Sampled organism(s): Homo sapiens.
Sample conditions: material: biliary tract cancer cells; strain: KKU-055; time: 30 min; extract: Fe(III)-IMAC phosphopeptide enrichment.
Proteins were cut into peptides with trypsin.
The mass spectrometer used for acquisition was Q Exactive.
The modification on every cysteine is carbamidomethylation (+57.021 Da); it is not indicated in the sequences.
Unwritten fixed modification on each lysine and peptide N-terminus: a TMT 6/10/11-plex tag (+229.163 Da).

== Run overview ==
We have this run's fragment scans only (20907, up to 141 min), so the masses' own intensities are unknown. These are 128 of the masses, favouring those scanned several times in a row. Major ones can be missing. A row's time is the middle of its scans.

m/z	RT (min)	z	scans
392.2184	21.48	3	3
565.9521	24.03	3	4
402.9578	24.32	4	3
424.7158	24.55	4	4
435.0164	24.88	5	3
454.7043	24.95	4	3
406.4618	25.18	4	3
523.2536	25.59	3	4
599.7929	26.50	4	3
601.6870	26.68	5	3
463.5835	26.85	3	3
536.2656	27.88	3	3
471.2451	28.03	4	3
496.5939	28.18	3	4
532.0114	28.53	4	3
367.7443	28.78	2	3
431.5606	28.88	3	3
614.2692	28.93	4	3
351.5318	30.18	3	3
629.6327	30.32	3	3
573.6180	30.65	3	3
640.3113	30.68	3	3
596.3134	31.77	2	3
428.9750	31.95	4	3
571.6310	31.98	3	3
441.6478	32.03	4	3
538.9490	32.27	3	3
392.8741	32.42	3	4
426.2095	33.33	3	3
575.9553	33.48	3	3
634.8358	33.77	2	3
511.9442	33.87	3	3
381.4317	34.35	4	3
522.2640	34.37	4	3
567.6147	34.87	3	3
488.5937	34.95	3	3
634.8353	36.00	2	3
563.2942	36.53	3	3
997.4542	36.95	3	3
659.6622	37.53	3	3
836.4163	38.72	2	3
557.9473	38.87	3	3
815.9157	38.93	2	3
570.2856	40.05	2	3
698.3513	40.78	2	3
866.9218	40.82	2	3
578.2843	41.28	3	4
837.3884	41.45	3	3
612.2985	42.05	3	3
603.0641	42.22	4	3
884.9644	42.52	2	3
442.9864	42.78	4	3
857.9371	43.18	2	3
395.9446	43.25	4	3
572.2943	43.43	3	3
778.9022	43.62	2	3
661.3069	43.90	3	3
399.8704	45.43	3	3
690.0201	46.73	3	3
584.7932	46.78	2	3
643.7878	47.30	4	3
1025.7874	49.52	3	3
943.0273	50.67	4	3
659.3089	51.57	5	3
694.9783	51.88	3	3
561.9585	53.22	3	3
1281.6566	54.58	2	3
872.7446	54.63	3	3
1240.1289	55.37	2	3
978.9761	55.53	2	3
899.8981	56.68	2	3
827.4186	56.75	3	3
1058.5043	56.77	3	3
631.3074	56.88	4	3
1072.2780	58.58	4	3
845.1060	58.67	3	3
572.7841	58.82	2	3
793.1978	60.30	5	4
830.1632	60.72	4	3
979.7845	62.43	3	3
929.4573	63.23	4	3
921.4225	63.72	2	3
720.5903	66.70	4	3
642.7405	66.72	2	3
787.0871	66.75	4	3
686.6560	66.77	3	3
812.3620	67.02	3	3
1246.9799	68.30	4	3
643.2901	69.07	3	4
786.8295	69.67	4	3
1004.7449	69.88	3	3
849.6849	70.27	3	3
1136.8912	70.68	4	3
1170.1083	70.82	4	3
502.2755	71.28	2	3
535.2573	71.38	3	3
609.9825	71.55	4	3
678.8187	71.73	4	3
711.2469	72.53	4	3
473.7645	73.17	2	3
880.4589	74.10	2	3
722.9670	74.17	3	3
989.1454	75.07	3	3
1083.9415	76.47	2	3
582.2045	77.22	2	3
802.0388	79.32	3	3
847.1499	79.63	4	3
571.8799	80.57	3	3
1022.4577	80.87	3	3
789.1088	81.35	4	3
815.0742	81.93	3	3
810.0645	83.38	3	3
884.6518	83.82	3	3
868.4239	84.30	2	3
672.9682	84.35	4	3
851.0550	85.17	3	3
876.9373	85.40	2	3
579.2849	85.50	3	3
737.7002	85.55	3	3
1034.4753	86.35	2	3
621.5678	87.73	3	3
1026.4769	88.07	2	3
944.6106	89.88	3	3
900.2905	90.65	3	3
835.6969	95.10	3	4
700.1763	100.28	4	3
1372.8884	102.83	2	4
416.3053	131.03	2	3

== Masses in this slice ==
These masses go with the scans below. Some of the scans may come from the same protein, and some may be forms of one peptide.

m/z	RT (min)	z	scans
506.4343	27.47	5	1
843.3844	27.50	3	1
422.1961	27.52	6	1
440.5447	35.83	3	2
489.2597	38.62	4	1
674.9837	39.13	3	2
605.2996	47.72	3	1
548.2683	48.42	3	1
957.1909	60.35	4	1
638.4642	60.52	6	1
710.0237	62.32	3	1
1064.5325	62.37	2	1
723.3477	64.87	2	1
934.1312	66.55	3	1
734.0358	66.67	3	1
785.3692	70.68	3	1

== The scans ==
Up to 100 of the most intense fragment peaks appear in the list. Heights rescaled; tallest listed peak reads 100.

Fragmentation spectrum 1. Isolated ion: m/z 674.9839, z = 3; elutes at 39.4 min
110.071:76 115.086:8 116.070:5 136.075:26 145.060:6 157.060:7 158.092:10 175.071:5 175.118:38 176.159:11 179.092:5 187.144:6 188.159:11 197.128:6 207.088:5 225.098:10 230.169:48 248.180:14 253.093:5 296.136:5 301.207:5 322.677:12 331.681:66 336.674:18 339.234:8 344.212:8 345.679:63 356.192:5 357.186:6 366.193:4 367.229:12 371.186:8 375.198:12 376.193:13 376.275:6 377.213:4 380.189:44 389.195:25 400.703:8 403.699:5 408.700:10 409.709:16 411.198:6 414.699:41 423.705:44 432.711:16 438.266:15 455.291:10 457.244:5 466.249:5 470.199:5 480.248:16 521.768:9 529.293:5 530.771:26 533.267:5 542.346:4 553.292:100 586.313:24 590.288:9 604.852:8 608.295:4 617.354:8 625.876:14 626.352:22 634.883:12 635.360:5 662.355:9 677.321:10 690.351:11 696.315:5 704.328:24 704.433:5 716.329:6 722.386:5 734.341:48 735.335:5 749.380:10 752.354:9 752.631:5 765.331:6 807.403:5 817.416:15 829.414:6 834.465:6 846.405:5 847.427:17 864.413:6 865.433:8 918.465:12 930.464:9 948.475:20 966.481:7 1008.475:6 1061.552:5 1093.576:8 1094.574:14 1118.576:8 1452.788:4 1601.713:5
Interpreted peaks: 175.12 [y1 +R], 377.21 [y3 +TT], 608.30 [y6 +GSS], 752.35 [y8 +GS], 865.43 [y9 +L], 367.23 [b1 +H], 438.27 [b2 +A], 553.29 [b3 +D], 690.35 [b4 +H], 345.68 [b4(2+)], 389.20 [b5(2+) +S], 864.41 [b6 +S], 432.71 [b6(2+)], 158.09 [y1-NH3], 533.27 [y5-H2O], 590.29 [y6-H2O], 296.14 [y6-NH3(2+)], 677.32 [y7-H2O], 734.34 [y8-H2O], 847.43 [y9-H2O], 948.48 [y10-H3PO4], 1061.55 [y11-H3PO4], 336.67 [b4-H2O(2+)], 380.19 [b5-H2O(2+)], 846.41 [b6-H2O], 423.71 [b6-H2O(2+)], 480.25 [b7-H2O(2+)], 530.77 [b8-H3PO4(2+)], 339.23 [a1], 662.36 [a4], 145.06 [internal GS], 157.06 [internal SS-H2O], 175.07 [internal SS], 207.09 [internal HS-H2O], 225.10 [internal HS], 253.09 [internal DH], 110.07 [Imm-H], 230.17 [whole tag]
Hits: {"HADHSSLT[Phospho]LGSGSSTTR": "very low, 25%", "HADHSSLTLGSGSS[Phospho]TTR": "very low, 25%", "HADHSS[Phospho]LTLGSGSSTTR": "very low, 15%", "HADHSSLTLGSGS[Phospho]STTR": "very low, 10%"}
Protein: E3 ubiquitin-protein ligase HUWE1 (HUWE1, Q7Z6Z7), if the peptide is right

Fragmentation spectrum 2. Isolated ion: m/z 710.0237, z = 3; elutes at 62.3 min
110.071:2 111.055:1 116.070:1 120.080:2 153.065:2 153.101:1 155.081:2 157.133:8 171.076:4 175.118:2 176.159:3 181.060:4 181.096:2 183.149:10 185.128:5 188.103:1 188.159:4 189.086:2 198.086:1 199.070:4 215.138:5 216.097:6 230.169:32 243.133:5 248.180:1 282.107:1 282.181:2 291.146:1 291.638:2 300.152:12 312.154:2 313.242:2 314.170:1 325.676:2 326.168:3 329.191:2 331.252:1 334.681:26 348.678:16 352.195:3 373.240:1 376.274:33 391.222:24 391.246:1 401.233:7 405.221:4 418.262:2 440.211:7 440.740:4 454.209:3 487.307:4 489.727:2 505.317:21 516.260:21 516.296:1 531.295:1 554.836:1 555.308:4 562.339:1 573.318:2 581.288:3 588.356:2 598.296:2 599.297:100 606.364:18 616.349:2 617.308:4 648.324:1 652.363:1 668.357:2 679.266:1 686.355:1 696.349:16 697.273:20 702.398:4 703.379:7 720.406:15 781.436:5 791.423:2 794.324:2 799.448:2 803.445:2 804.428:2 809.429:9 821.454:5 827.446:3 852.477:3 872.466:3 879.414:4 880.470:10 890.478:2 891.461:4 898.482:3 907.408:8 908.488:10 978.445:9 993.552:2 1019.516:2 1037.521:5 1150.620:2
Interpreted peaks: 376.27 [y1 +K], 505.32 [y2 +E], 606.36 [y3 +T], 720.41 [y4 +N], 821.45 [y5 +T], 908.49 [y6 +S], 1037.52 [y7 +E], 1150.62 [y8 +L], 401.23 [b2 +GN], 516.26 [b3 +D], 697.27 [b4 +T[Phospho]], 794.32 [b5 +P], 907.41 [b6 +L], 978.45 [b7 +A], 487.31 [y2-H2O], 588.36 [y3-H2O], 702.40 [y4-H2O], 703.38 [y4-NH3], 352.20 [y4-NH3(2+)], 803.45 [y5-H2O], 804.43 [y5-NH3], 890.48 [y6-H2O], 891.46 [y6-NH3], 1019.52 [y7-H2O], 599.30 [b4-H3PO4], 679.27 [b4-H2O], 696.35 [b5-H3PO4], 809.43 [b6-H3PO4], 880.47 [b7-H3PO4], 993.55 [b8-H3PO4], 373.24 [a2], 879.41 [a6], 157.13 [internal LA-CO], 171.08 [internal ST-H2O], 185.13 [internal LA], 188.10 [internal TN-CO], 189.09 [internal ST], 198.09 [internal TN-H2O], 215.14 [internal LE-CO], 216.10 [internal TN], 243.13 [internal LE], 282.18 [internal PLA], 314.17 [internal ALE], 230.17 [whole tag]
Hits: {"GNDT[Phospho]PLALESTNTEK": "very high, 99%"}
Protein: E3 ubiquitin-protein ligase HUWE1 (HUWE1, Q7Z6Z7)

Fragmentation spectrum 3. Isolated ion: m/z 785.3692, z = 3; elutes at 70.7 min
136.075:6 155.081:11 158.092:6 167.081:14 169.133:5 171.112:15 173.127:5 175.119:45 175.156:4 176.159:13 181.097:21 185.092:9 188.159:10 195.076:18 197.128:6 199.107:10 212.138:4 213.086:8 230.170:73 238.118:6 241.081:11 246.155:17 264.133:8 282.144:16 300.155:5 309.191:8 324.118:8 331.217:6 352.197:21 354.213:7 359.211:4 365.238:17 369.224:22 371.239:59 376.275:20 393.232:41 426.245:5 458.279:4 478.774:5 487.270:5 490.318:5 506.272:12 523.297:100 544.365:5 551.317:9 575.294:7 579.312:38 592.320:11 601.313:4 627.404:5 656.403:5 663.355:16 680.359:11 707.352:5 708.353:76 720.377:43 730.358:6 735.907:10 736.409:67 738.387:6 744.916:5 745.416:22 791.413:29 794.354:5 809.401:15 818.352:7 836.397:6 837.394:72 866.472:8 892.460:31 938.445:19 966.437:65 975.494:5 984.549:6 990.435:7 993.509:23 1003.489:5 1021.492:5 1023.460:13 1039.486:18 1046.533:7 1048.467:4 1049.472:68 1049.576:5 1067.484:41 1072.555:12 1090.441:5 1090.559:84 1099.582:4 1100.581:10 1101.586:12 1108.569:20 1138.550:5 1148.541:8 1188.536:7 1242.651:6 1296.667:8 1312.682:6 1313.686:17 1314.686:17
Interpreted peaks: 175.12 [y1 +R], 369.22 [y3 +PP], 426.25 [y4 +G], 523.30 [y5 +P], 818.35 [y8 +GAS[Phospho]], 990.44 [y10 +TA], 1188.54 [y12 +PT], 393.23 [b1 +Y], 579.31 [b2 +W], 708.35 [b3 +E], 837.39 [b4 +E], 966.44 [b5 +E], 1067.48 [b6 +T], 158.09 [y1-NH3], 352.20 [y3-NH3], 506.27 [y5-NH3], 592.32 [y6-H3PO4], 663.36 [y7-H3PO4], 720.38 [y8-H3PO4], 791.41 [y9-H3PO4], 892.46 [y10-H3PO4], 993.51 [y11-H3PO4], 1090.56 [y12-H3PO4], 1049.47 [b6-H2O], 1148.54 [b7-H2O], 365.24 [a1], 551.32 [a2], 680.36 [a3], 809.40 [a4], 938.45 [a5], 1039.49 [a6], 155.08 [internal PG], 169.13 [internal VP-CO], 171.11 [internal PT-CO], 181.10 [internal PT-H2O], 197.13 [internal VP], 199.11 [internal PT], 282.14 [internal PTT-H2O], 300.16 [internal PTT], 136.08 [Imm-Y], 230.17 [whole tag]
Hits: {"YWEEETVPTTAGAS[Phospho]PGPPR": "very high, 99%"}
Protein: WD repeat-containing protein 46 (WDR46, O15213)

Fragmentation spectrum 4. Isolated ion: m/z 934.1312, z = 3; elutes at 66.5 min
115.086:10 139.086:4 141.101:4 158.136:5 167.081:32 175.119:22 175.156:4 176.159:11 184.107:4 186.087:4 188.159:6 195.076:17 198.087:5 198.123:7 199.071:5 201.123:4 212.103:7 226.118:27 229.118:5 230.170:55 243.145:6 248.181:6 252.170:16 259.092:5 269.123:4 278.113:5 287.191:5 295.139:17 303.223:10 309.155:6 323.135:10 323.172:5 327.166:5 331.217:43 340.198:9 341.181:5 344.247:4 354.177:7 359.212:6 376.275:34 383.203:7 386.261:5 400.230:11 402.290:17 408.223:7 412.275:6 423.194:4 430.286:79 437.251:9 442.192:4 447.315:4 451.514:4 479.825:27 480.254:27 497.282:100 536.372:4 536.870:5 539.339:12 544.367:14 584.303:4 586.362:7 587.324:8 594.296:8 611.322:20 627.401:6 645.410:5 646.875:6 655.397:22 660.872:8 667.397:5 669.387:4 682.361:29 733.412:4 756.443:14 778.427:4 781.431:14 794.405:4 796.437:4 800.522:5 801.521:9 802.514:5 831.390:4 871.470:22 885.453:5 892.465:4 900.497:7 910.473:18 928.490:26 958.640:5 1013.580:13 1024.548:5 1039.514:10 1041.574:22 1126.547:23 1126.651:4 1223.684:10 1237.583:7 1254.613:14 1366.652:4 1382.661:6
Interpreted peaks: 175.12 [y1 +R], 400.23 [y3 +PQ], 497.28 [y4 +P], 611.32 [y5 +N], 682.36 [y6 +A], 781.43 [y7 +V], 910.47 [y8 +E], 1039.51 [y9 +E], 1126.55 [y10 +S], 1254.61 [y11 +Q], 1382.66 [y12 +Q], 331.22 [b1 +T], 430.29 [b2 +V], 655.40 [b4 +PQ], 756.44 [b5 +T], 871.47 [b6 +N[Deamidated]], 928.49 [b7 +G], 1041.57 [b8 +L], 383.20 [y3-NH3], 480.25 [y4-NH3], 594.30 [y5-NH3], 892.47 [y8-H2O], 1237.58 [y11-NH3], 412.28 [b2-H2O], 1024.55 [b8-NH3], 1223.68 [b10-H3PO4], 303.22 [a1], 402.29 [a2], 627.40 [a4], 900.50 [a7], 1013.58 [a8], 184.11 [internal NP-CO], 186.09 [internal AN], 198.12 [internal PQ-CO], 201.12 [internal EV-CO], 212.10 [internal NP], 226.12 [internal PQ], 229.12 [internal EV], 259.09 [internal EE], 309.16 [internal NPP], 323.17 [internal PPQ], 327.17 [internal PQT], 354.18 [internal PQQ], 442.19 [internal PQTN[Deamidated]], 230.17 [whole tag]
Hits: {"TVPQTN[Deamidated]GLLS[Phospho]PQQSEEVANPPQR": "high, 90%"}
Protein: Eomesodermin homolog (EOMES, O95936)

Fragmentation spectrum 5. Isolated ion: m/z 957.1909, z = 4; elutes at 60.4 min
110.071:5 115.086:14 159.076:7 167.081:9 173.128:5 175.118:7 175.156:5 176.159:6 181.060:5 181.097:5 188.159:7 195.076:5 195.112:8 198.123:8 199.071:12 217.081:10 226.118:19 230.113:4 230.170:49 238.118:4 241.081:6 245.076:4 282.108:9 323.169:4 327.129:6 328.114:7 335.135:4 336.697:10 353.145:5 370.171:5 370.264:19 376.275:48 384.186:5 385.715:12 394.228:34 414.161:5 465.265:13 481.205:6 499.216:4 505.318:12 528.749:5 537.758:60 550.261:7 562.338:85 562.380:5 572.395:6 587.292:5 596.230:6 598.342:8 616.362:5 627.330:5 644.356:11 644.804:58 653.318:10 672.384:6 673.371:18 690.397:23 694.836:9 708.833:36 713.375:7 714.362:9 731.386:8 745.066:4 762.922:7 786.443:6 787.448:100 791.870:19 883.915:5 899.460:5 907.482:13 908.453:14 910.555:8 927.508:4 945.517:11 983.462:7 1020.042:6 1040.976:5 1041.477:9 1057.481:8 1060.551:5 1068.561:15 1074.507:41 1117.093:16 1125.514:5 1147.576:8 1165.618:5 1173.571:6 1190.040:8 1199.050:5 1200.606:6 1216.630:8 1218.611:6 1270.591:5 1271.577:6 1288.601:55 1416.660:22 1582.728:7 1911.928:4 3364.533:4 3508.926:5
Interpreted peaks: 376.28 [y1 +K], 505.32 [y2 +E], 562.34 [y3 +G], 690.40 [y4 +Q], 787.45 [y5 +P], 394.23 [y5(2+)], 945.52 [y7 +GT], 1060.55 [y8 +D], 1147.58 [y9 +S], 1218.61 [y10 +A], 644.36 [b3 +REE], 731.39 [b4 +S], 1074.51 [b7 +PMD], 537.76 [b7(2+)], 1173.57 [b8 +V], 587.29 [b8(2+)], 1288.60 [b9 +D], 644.80 [b9(2+)], 1416.66 [b10 +Q], 708.83 [b10(2+)], 672.38 [y4-H2O], 673.37 [y4-NH3], 336.70 [y4-H2O(2+)], 385.72 [y5-NH3(2+)], 927.51 [y7-H2O], 1200.61 [y10-H2O], 627.33 [b3-NH3], 713.38 [b4-H2O], 714.36 [b4-NH3], 1057.48 [b7-NH3], 528.75 [b7-H2O(2+)], 1270.59 [b9-H2O], 1271.58 [b9-NH3], 1582.73 [b12-H3PO4], 791.87 [b12-H3PO4(2+)], 883.92 [b14-H3PO4(2+)], 983.46 [b16-H3PO4(2+)], 1040.98 [b17-H3PO4(2+)], 1199.05 [b20-H3PO4(2+)], 616.36 [a3], 159.08 [internal SA], 198.12 [internal QP-CO], 199.07 [internal ES-H2O], 217.08 [internal ES], 226.12 [internal QP], 230.11 [internal TQ], 384.19 [internal PSAQ], 499.22 [internal PSAQD], 230.17 [whole tag], 1041.48 [b17-H3PO4(2+) M+1]
Hits: {"REESPMDVDQPS[Phospho]PSAQDTQSIASDGTPQGEK": "very high, 98%"}
Protein: E3 ubiquitin-protein ligase HUWE1 (HUWE1, Q7Z6Z7)

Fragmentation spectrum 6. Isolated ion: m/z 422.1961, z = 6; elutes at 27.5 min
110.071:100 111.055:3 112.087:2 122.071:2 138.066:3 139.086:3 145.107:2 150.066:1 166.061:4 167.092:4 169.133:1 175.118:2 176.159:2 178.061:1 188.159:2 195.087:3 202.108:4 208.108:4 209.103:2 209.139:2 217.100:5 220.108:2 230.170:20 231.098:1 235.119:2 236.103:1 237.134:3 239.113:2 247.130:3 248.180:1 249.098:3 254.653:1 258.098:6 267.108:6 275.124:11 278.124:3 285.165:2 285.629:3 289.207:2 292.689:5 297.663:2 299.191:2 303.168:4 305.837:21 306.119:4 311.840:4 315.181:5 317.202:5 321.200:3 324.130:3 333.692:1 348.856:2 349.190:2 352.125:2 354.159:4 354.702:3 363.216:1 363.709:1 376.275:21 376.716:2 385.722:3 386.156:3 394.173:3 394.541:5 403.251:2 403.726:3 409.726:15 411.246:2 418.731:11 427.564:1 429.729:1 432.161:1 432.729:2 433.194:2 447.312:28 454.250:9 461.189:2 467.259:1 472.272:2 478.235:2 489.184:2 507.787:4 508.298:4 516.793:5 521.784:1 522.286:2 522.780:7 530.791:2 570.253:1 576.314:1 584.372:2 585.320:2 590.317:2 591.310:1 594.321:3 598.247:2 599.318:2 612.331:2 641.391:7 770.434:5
Interpreted peaks: 376.28 [y1 +K], 447.31 [y2 +A], 584.37 [y3 +H], 292.69 [y3(2+)], 641.39 [y4 +G], 321.20 [y4(2+)], 770.43 [y5 +E], 385.72 [y5(2+)], 454.25 [y6(2+) +H], 303.17 [y6(3+)], 522.78 [y7(2+) +H], 348.86 [y7(3+)], 591.31 [y8(2+) +H], 394.54 [y8(3+)], 427.56 [y9(3+) +V], 317.20 [b1 +S], 376.72 [y5-H2O(2+)], 315.18 [b4-H3PO4(2+)], 363.71 [b5-H3PO4(2+)], 289.21 [a1], 167.09 [internal GH-CO], 195.09 [internal GH], 209.10 [internal HA], 209.14 [internal VH-CO], 237.13 [internal VH], 239.11 [internal HE-CO], 247.13 [internal HH-CO], 249.10 [internal HE-H2O], 267.11 [internal HE], 275.12 [internal HH], 306.12 [internal HEG-H2O], 324.13 [internal HEG], 461.19 [internal HHEG], 110.07 [Imm-H], 112.09 [Imm-R-NH3], 230.17 [whole tag], 349.19 [y7(3+) M+1]
Hits: {"SSS[Phospho]RPCS[Phospho]PVHHHEGHAK": "low, 50%", "SS[Phospho]SRPCS[Phospho]PVHHHEGHAK": "low, 45%", "S[Phospho]SSRPCS[Phospho]PVHHHEGHAK": "very low, 5%"}
Protein: Ubiquitin carboxyl-terminal hydrolase 20 (USP20, Q9Y2K6)

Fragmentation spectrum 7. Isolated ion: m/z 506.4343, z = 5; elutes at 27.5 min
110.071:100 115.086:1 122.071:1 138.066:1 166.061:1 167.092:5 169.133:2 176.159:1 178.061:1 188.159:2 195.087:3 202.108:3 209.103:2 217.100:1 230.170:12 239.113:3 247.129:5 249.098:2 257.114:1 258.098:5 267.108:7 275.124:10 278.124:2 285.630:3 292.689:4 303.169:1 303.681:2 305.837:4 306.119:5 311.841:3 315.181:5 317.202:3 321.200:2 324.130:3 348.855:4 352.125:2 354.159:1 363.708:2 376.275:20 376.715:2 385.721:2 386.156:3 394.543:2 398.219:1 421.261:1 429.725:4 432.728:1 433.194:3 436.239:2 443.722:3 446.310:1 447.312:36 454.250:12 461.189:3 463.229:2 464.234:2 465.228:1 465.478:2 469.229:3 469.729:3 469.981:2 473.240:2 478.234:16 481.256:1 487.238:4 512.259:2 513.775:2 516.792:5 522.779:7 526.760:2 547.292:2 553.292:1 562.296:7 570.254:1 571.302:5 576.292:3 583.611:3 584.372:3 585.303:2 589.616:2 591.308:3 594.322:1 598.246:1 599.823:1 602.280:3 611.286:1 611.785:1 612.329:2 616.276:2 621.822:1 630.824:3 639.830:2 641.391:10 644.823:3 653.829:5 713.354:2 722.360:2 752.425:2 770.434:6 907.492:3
Interpreted peaks: 376.28 [y1 +K], 447.31 [y2 +A], 584.37 [y3 +H], 292.69 [y3(2+)], 641.39 [y4 +G], 321.20 [y4(2+)], 770.43 [y5 +E], 385.72 [y5(2+)], 907.49 [y6 +H], 454.25 [y6(2+)], 303.17 [y6(3+)], 522.78 [y7(2+) +H], 348.86 [y7(3+)], 591.31 [y8(2+) +H], 394.54 [y8(3+)], 317.20 [b1 +S], 752.43 [y5-H2O], 376.72 [y5-H2O(2+)], 513.78 [y7-H2O(2+)], 315.18 [b4-H3PO4(2+)], 363.71 [b5-H3PO4(2+)], 443.72 [b6-H3PO4(2+)], 167.09 [internal GH-CO], 195.09 [internal GH], 209.10 [internal HA], 239.11 [internal HE-CO], 247.13 [internal HH-CO], 249.10 [internal HE-H2O], 267.11 [internal HE], 275.12 [internal HH], 306.12 [internal HEG-H2O], 324.13 [internal HEG], 461.19 [internal HHEG], 110.07 [Imm-H], 230.17 [whole tag]
Hits: {"SS[Phospho]SRPCS[Phospho]PVHHHEGHAK": "low, 50%", "SSS[Phospho]RPCS[Phospho]PVHHHEGHAK": "low, 45%"}
Protein: Ubiquitin carboxyl-terminal hydrolase 20 (USP20, Q9Y2K6)

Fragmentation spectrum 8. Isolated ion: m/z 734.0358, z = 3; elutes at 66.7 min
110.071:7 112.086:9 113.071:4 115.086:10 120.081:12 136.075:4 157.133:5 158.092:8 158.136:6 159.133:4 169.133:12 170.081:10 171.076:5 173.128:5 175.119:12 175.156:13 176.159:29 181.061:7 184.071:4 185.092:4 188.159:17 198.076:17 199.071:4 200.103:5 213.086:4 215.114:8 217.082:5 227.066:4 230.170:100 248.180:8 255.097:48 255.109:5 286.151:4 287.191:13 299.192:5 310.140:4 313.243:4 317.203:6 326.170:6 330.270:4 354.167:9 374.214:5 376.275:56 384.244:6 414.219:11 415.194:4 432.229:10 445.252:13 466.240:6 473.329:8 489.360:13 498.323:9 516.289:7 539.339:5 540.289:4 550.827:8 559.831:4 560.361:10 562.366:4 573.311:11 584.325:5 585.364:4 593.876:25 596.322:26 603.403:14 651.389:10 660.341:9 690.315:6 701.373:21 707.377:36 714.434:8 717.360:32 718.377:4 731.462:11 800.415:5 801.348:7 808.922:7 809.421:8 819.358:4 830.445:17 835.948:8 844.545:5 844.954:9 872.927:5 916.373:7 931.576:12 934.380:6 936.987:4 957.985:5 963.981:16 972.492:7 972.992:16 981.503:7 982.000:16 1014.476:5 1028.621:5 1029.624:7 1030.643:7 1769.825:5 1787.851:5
Interpreted peaks: 376.28 [y1 +K], 489.36 [y2 +L], 603.40 [y3 +N], 731.46 [y4 +Q], 844.55 [y5 +L], 317.20 [b1 +S], 432.23 [b2 +D], 690.32 [b4 +EE], 819.36 [b5 +E], 934.38 [b6 +D], 714.43 [y4-NH3], 835.95 [y12-H3PO4(2+)], 414.22 [b2-H2O], 801.35 [b5-H2O], 916.37 [b6-H2O], 701.37 [prec-H3PO4(3+)], 112.09 [Imm-R-NH3], 230.17 [whole tag]
Hits: {"SDEEEDRVS[Phospho]LQNLK": "high, 95%"}
Protein: Zinc finger HIT domain-containing protein 3 (ZNHIT3, Q15649)

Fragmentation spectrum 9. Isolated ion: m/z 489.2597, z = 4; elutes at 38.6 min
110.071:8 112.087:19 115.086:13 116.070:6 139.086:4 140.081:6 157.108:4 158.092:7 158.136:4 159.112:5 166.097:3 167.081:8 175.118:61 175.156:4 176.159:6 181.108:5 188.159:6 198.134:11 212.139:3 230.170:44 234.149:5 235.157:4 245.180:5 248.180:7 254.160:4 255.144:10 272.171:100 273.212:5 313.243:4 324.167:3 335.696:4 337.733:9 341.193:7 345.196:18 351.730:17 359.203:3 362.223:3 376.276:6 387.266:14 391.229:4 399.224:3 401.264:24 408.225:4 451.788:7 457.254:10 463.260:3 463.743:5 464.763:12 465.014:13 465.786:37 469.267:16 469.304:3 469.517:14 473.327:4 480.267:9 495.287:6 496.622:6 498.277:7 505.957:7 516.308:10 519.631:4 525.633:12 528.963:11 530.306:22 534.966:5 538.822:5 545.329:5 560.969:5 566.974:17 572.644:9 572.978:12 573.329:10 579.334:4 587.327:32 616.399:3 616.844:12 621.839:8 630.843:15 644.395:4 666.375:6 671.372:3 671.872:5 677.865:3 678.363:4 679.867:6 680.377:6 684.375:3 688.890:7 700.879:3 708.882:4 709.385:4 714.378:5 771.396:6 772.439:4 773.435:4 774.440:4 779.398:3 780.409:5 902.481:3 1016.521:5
Interpreted peaks: 175.12 [y1 +R], 272.17 [y2 +P], 345.20 [b1 +D], 351.73 [b2(2+) +K], 401.26 [b3(2+) +V], 465.79 [b4(2+) +E], 530.31 [b5(2+) +E], 587.33 [b6(2+) +N], 630.84 [b7(2+) +S], 680.38 [b8(2+) +V], 505.96 [b9(3+) +R], 157.11 [y1-H2O], 158.09 [y1-NH3], 254.16 [y2-H2O], 255.14 [y2-NH3], 341.19 [y3-H3PO4], 399.22 [y7-H3PO4(2+)], 463.74 [y8-H3PO4(2+)], 621.84 [b7-H2O(2+)], 671.37 [b8-H2O(2+)], 464.76 [prec-H3PO4(4+)], 112.09 [Imm-R-NH3], 230.17 [whole tag], 465.01 [prec-H3PO4(4+) M+1], 671.87 [b8-H2O(2+) M+1]
Hits: {"DKVEENSVRS[Phospho]PR": "low, 60%", "DKVEENS[Phospho]VRSPR": "very low, 35%"}
Protein: PHD finger protein 3 (PHF3, Q92576)

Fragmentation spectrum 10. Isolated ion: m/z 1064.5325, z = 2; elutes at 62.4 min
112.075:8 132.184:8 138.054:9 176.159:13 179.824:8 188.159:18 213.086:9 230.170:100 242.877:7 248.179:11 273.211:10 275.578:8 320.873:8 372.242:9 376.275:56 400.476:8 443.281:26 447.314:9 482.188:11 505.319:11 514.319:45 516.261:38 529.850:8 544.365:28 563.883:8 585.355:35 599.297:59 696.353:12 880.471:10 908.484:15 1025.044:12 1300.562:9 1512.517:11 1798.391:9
The same neutral mass as scan 2, at another charge and at about the same time. Shared peaks include scan 2's b3, y1, y2 and y6.
Interpreted peaks: 376.28 [y1 +K], 505.32 [y2 +E], 908.48 [y6], 516.26 [b3 +GND], 599.30 [b4-H3PO4], 696.35 [b5-H3PO4], 880.47 [b7-H3PO4], 230.17 [whole tag]
Hits: {"GNDT[Phospho]PLALESTNTEK": "very high, 99%"}
Protein: E3 ubiquitin-protein ligase HUWE1 (HUWE1, Q7Z6Z7)

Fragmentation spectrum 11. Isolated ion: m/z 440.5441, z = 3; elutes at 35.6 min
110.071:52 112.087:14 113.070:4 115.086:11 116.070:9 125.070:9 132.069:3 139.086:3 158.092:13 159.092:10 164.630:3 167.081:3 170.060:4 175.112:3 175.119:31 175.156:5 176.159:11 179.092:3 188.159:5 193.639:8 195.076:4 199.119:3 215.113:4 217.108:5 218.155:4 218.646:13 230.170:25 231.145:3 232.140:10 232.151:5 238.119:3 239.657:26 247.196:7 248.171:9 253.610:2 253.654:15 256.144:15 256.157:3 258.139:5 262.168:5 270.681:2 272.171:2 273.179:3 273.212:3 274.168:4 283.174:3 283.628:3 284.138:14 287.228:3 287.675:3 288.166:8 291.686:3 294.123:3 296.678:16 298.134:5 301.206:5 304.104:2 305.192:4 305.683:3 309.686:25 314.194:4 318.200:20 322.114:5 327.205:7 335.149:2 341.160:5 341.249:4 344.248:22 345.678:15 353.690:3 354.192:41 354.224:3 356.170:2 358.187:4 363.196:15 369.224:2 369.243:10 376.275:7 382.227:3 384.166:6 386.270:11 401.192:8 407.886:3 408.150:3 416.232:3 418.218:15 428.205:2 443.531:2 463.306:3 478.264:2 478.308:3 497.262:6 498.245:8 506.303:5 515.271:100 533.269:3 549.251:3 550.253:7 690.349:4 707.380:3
Interpreted peaks: 175.12 [y1 +R], 232.14 [y2 +G], 418.22 [y3 +W], 515.27 [y4 +P], 258.14 [y4(2+)], 386.27 [b1 +R], 193.64 [b1(2+)], 262.17 [b2(2+) +H], 158.09 [y1-NH3], 215.11 [y2-NH3], 401.19 [y3-NH3], 497.26 [y4-H2O], 498.25 [y4-NH3], 506.30 [b2-NH3], 253.65 [b2-NH3(2+)], 296.68 [b3-H3PO4(2+)], 707.38 [b4-H3PO4], 354.19 [b4-H3PO4(2+)], 407.89 [prec-H3PO4(3+)], 256.14 [internal PW-CO], 284.14 [internal PW], 341.16 [internal PWG], 110.07 [Imm-H], 112.09 [Imm-R-NH3], 159.09 [Imm-W], 230.17 [whole tag]
Hits: {"RHS[Phospho]DPWGR": "very high, 99%"}
Protein: PHD finger protein 3 (PHF3, Q92576)

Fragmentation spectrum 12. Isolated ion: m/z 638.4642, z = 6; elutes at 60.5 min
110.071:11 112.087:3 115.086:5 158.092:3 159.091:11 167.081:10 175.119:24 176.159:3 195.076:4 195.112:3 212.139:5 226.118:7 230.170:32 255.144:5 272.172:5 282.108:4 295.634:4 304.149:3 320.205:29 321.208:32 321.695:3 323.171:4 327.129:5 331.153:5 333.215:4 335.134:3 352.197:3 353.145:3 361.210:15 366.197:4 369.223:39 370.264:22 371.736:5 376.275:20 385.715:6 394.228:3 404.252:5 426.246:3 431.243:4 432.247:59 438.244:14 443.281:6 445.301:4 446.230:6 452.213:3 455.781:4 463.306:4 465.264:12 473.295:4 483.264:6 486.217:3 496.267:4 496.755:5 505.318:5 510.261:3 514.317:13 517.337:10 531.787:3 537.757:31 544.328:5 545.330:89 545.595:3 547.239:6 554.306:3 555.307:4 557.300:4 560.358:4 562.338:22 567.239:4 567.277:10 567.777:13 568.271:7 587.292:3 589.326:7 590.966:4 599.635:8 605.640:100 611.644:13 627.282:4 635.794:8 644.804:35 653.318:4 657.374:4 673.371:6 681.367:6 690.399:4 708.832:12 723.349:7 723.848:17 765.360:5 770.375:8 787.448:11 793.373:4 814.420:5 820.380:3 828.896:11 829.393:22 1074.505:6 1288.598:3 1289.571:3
Interpreted peaks: 376.28 [y1 +K], 505.32 [y2 +E], 562.34 [y3 +G], 690.40 [y4 +Q], 787.45 [y5 +P], 394.23 [y5(2+)], 366.20 [b4(2+)], 1074.51 [b7 +PMD], 537.76 [b7(2+)], 587.29 [b8(2+) +V], 1288.60 [b9 +D], 644.80 [b9(2+)], 708.83 [b10(2+) +Q], 544.33 [y3-H2O], 673.37 [y4-NH3], 385.72 [y5-NH3(2+)], 635.79 [b9-H2O(2+)], 112.09 [Imm-R-NH3], 230.17 [whole tag]
Hits: {"REESPMDVDQPSPSAQDTQSIASDGT[Phospho]PQGEK": "very low, 30%", "REESPMDVDQPS[Phospho]PSAQDTQSIASDGTPQGEK": "very low, 20%", "REESPMDVDQPSPSAQDTQSIAS[Phospho]DGTPQGEK": "very low, 15%", "REESPMDVDQPSPSAQDTQS[Phospho]IASDGTPQGEK": "very low, 10%"}
Protein: E3 ubiquitin-protein ligase HUWE1 (HUWE1, Q7Z6Z7), if the peptide is right

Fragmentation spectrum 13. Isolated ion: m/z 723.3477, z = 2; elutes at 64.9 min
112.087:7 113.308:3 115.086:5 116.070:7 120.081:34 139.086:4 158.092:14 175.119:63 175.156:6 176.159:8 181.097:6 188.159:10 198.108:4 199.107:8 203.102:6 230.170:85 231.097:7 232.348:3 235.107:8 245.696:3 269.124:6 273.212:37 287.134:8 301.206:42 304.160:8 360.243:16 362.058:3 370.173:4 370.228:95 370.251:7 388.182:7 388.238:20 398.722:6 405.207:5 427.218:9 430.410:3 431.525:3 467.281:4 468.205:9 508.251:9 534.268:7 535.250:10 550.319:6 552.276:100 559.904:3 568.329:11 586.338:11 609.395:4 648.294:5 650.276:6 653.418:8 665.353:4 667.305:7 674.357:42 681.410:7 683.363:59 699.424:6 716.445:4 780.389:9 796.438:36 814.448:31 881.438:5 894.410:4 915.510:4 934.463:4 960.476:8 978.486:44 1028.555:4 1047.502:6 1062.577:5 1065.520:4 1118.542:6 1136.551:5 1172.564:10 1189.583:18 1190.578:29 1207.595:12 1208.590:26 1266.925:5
Interpreted peaks: 175.12 [y1 +R], 304.16 [y2 +E], 405.21 [y3 +T], 552.28 [y4 +F], 667.31 [y5 +D], 780.39 [y6 +L], 881.44 [y7 +T], 978.49 [y8 +P], 301.21 [b1 +A], 468.21 [b2 +S[Phospho]], 894.41 [b6], 158.09 [y1-NH3], 287.13 [y2-NH3], 388.18 [y3-NH3], 534.27 [y4-H2O], 535.25 [y4-NH3], 650.28 [y5-NH3], 960.48 [y8-H2O], 1047.50 [y9-H3PO4], 370.23 [b2-H3PO4], 467.28 [b3-H3PO4], 568.33 [b4-H3PO4], 648.29 [b4-H2O], 681.41 [b5-H3PO4], 796.44 [b6-H3PO4], 273.21 [a1], 674.36 [prec-H3PO4(2+)], 181.10 [internal PT-H2O], 199.11 [internal PT], 203.10 [internal TE-CO], 231.10 [internal TE], 427.22 [internal PTLD], 112.09 [Imm-R-NH3], 120.08 [Imm-F], 230.17 [whole tag]
Hits: {"AS[Phospho]PTLDFTER": "very high, 99%"}
Protein: Synaptojanin-1 (SYNJ1, O43426)

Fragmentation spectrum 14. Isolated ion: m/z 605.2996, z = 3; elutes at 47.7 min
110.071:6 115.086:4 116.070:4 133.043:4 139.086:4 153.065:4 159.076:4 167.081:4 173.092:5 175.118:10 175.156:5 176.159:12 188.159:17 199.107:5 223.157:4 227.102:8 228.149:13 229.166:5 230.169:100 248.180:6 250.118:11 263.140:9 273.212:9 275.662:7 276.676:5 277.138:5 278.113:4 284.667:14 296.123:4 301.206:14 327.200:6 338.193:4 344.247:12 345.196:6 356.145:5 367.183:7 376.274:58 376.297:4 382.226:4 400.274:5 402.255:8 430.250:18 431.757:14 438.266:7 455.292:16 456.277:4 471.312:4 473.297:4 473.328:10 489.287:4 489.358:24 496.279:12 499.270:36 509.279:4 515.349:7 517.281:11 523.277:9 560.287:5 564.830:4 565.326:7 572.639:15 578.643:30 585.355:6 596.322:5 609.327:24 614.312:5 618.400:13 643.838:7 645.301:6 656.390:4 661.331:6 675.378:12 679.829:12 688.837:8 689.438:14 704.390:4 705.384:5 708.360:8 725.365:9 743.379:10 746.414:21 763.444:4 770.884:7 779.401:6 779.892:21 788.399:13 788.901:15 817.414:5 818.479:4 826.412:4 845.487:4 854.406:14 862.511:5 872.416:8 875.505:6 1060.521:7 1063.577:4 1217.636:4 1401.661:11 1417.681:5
Interpreted peaks: 376.27 [y1 +K], 763.44 [y4 +ACR], 382.23 [y4(2+)], 862.51 [y5 +V], 431.76 [y5(2+)], 496.28 [y6(2+) +E], 1217.64 [y8 +PE], 609.33 [y8(2+)], 301.21 [b1 +A], 430.25 [b2 +E], 515.35 [y2-NH3], 675.38 [y3-NH3], 338.19 [y3-NH3(2+)], 746.41 [y4-NH3], 845.49 [y5-NH3], 643.84 [y9-H3PO4(2+)], 708.36 [y10-H3PO4(2+)], 499.27 [b3-H3PO4], 596.32 [b4-H3PO4], 725.37 [b5-H3PO4], 854.41 [b6-H3PO4], 273.21 [a1], 402.26 [a2], 572.64 [prec-H3PO4(3+)], 356.15 [internal PEE], 133.04 [Imm-C(cam)], 230.17 [whole tag]
Hits: {"AES[Phospho]PEEVACRK": "very high, 99%"}
Protein: E3 ubiquitin-protein ligase HUWE1 (HUWE1, Q7Z6Z7)

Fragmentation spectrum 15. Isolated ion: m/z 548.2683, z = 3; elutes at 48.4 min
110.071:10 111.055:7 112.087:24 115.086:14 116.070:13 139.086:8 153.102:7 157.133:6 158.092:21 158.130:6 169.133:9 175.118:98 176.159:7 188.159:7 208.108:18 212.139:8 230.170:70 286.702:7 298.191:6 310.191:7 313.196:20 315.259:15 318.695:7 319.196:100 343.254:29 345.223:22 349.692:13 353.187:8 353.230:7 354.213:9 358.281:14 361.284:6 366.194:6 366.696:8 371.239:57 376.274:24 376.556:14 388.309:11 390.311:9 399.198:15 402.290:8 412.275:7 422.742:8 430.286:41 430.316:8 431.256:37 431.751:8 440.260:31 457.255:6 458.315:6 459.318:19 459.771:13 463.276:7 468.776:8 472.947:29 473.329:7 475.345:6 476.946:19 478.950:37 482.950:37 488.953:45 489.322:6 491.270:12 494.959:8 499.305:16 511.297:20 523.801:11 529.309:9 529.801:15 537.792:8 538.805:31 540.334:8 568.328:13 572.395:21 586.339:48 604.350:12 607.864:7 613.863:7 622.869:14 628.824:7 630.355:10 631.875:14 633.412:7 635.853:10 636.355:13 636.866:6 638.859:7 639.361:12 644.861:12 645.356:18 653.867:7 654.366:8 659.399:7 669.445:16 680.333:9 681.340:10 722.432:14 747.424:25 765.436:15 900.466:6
Interpreted peaks: 175.12 [y1 +R], 371.24 [y3 +PV], 343.25 [b1 +L], 430.29 [b2 +S], 158.09 [y1-NH3], 353.23 [y3-H2O], 354.21 [y3-NH3], 440.26 [y4-H3PO4], 511.30 [y5-H3PO4], 431.26 [y8-H3PO4(2+)], 412.28 [b2-H2O], 499.31 [b3-H2O], 586.34 [b4-H3PO4], 468.78 [b7-H3PO4(2+)], 315.26 [a1], 402.29 [a2], 489.32 [a3], 112.09 [Imm-R-NH3], 230.17 [whole tag]
Hits: {"LSSS[Phospho]PPRAS[Phospho]PVR": "high, 90%", "LSS[Phospho]SPPRAS[Phospho]PVR": "very low, 10%"}
Protein: Ubiquitin carboxyl-terminal hydrolase 20 (USP20, Q9Y2K6)

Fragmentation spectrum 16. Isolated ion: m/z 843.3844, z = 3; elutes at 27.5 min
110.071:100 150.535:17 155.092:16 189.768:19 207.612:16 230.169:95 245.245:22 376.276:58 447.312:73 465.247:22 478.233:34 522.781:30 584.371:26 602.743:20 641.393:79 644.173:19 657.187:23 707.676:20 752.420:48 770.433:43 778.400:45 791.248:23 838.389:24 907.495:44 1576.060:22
Interpreted peaks: 376.28 [y1 +K], 447.31 [y2 +A], 584.37 [y3 +H], 641.39 [y4 +G], 770.43 [y5 +E], 907.50 [y6 +H], 522.78 [y7(2+) +H], 752.42 [y5-H2O], 110.07 [Imm-H], 230.17 [whole tag]
Hits: {"SSS[Phospho]RPCS[Phospho]PVHHHEGHAK": "very low, 20%", "SS[Phospho]SRPCS[Phospho]PVHHHEGHAK": "very low, 20%", "SS[Phospho]S[Phospho]RPCSPVHHHEGHAK": "very low, 15%", "S[Phospho]SSRPCS[Phospho]PVHHHEGHAK": "very low, 15%"}
Protein: Ubiquitin carboxyl-terminal hydrolase 20 (USP20, Q9Y2K6), if the peptide is right

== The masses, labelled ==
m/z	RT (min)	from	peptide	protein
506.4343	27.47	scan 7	SS[Phospho]SRPCS[Phospho]PVHHHEGHAK (site uncertain)	USP20
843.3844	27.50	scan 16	SSS[Phospho]RPCS[Phospho]PVHHHEGHAK (only a guess)	USP20, if the peptide is right
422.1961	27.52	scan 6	SSS[Phospho]RPCS[Phospho]PVHHHEGHAK (site uncertain)	USP20
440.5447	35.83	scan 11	RHS[Phospho]DPWGR	PHF3
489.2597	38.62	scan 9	DKVEENSVRS[Phospho]PR (site uncertain)	PHF3
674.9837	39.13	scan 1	HADHSSLT[Phospho]LGSGSSTTR (only a guess)	HUWE1, if the peptide is right
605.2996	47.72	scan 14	AES[Phospho]PEEVACRK	HUWE1
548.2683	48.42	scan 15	LSSS[Phospho]PPRAS[Phospho]PVR (site uncertain)	USP20
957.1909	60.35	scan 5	REESPMDVDQPS[Phospho]PSAQDTQSIASDGTPQGEK	HUWE1
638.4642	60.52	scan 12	REESPMDVDQPSPSAQDTQSIASDGT[Phospho]PQGEK (only a guess)	HUWE1, if the peptide is right
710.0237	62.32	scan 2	GNDT[Phospho]PLALESTNTEK	HUWE1
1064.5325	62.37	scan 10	GNDT[Phospho]PLALESTNTEK	HUWE1
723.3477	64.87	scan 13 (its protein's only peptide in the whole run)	AS[Phospho]PTLDFTER	SYNJ1 (rests on one peptide)
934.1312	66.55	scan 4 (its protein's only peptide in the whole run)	TVPQTN[Deamidated]GLLS[Phospho]PQQSEEVANPPQR	EOMES (rests on one peptide)
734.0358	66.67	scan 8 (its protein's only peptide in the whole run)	SDEEEDRVS[Phospho]LQNLK	ZNHIT3 (rests on one peptide)
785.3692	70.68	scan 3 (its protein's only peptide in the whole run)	YWEEETVPTTAGAS[Phospho]PGPPR	WDR46 (rests on one peptide)

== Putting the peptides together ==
- Scans 2, 5, 10 and 14: 3 peptides of E3 ubiquitin-protein ligase HUWE1 (HUWE1, Q7Z6Z7). These scans cover residues 1393-1403, 1719-1733 and 3805-3835 of its 4374 residues. Scans 1 and 12 may belong here too.
- Scans 6, 7 and 15: 2 peptides of Ubiquitin carboxyl-terminal hydrolase 20 (USP20, Q9Y2K6). These scans cover residues 388-416 of its 914 residues. Scan 16 may belong here too.
- Scans 9 and 11: 2 peptides of PHD finger protein 3 (PHF3, Q92576). These scans cover residues 116-127 and 1896-1903 of its 2039 residues.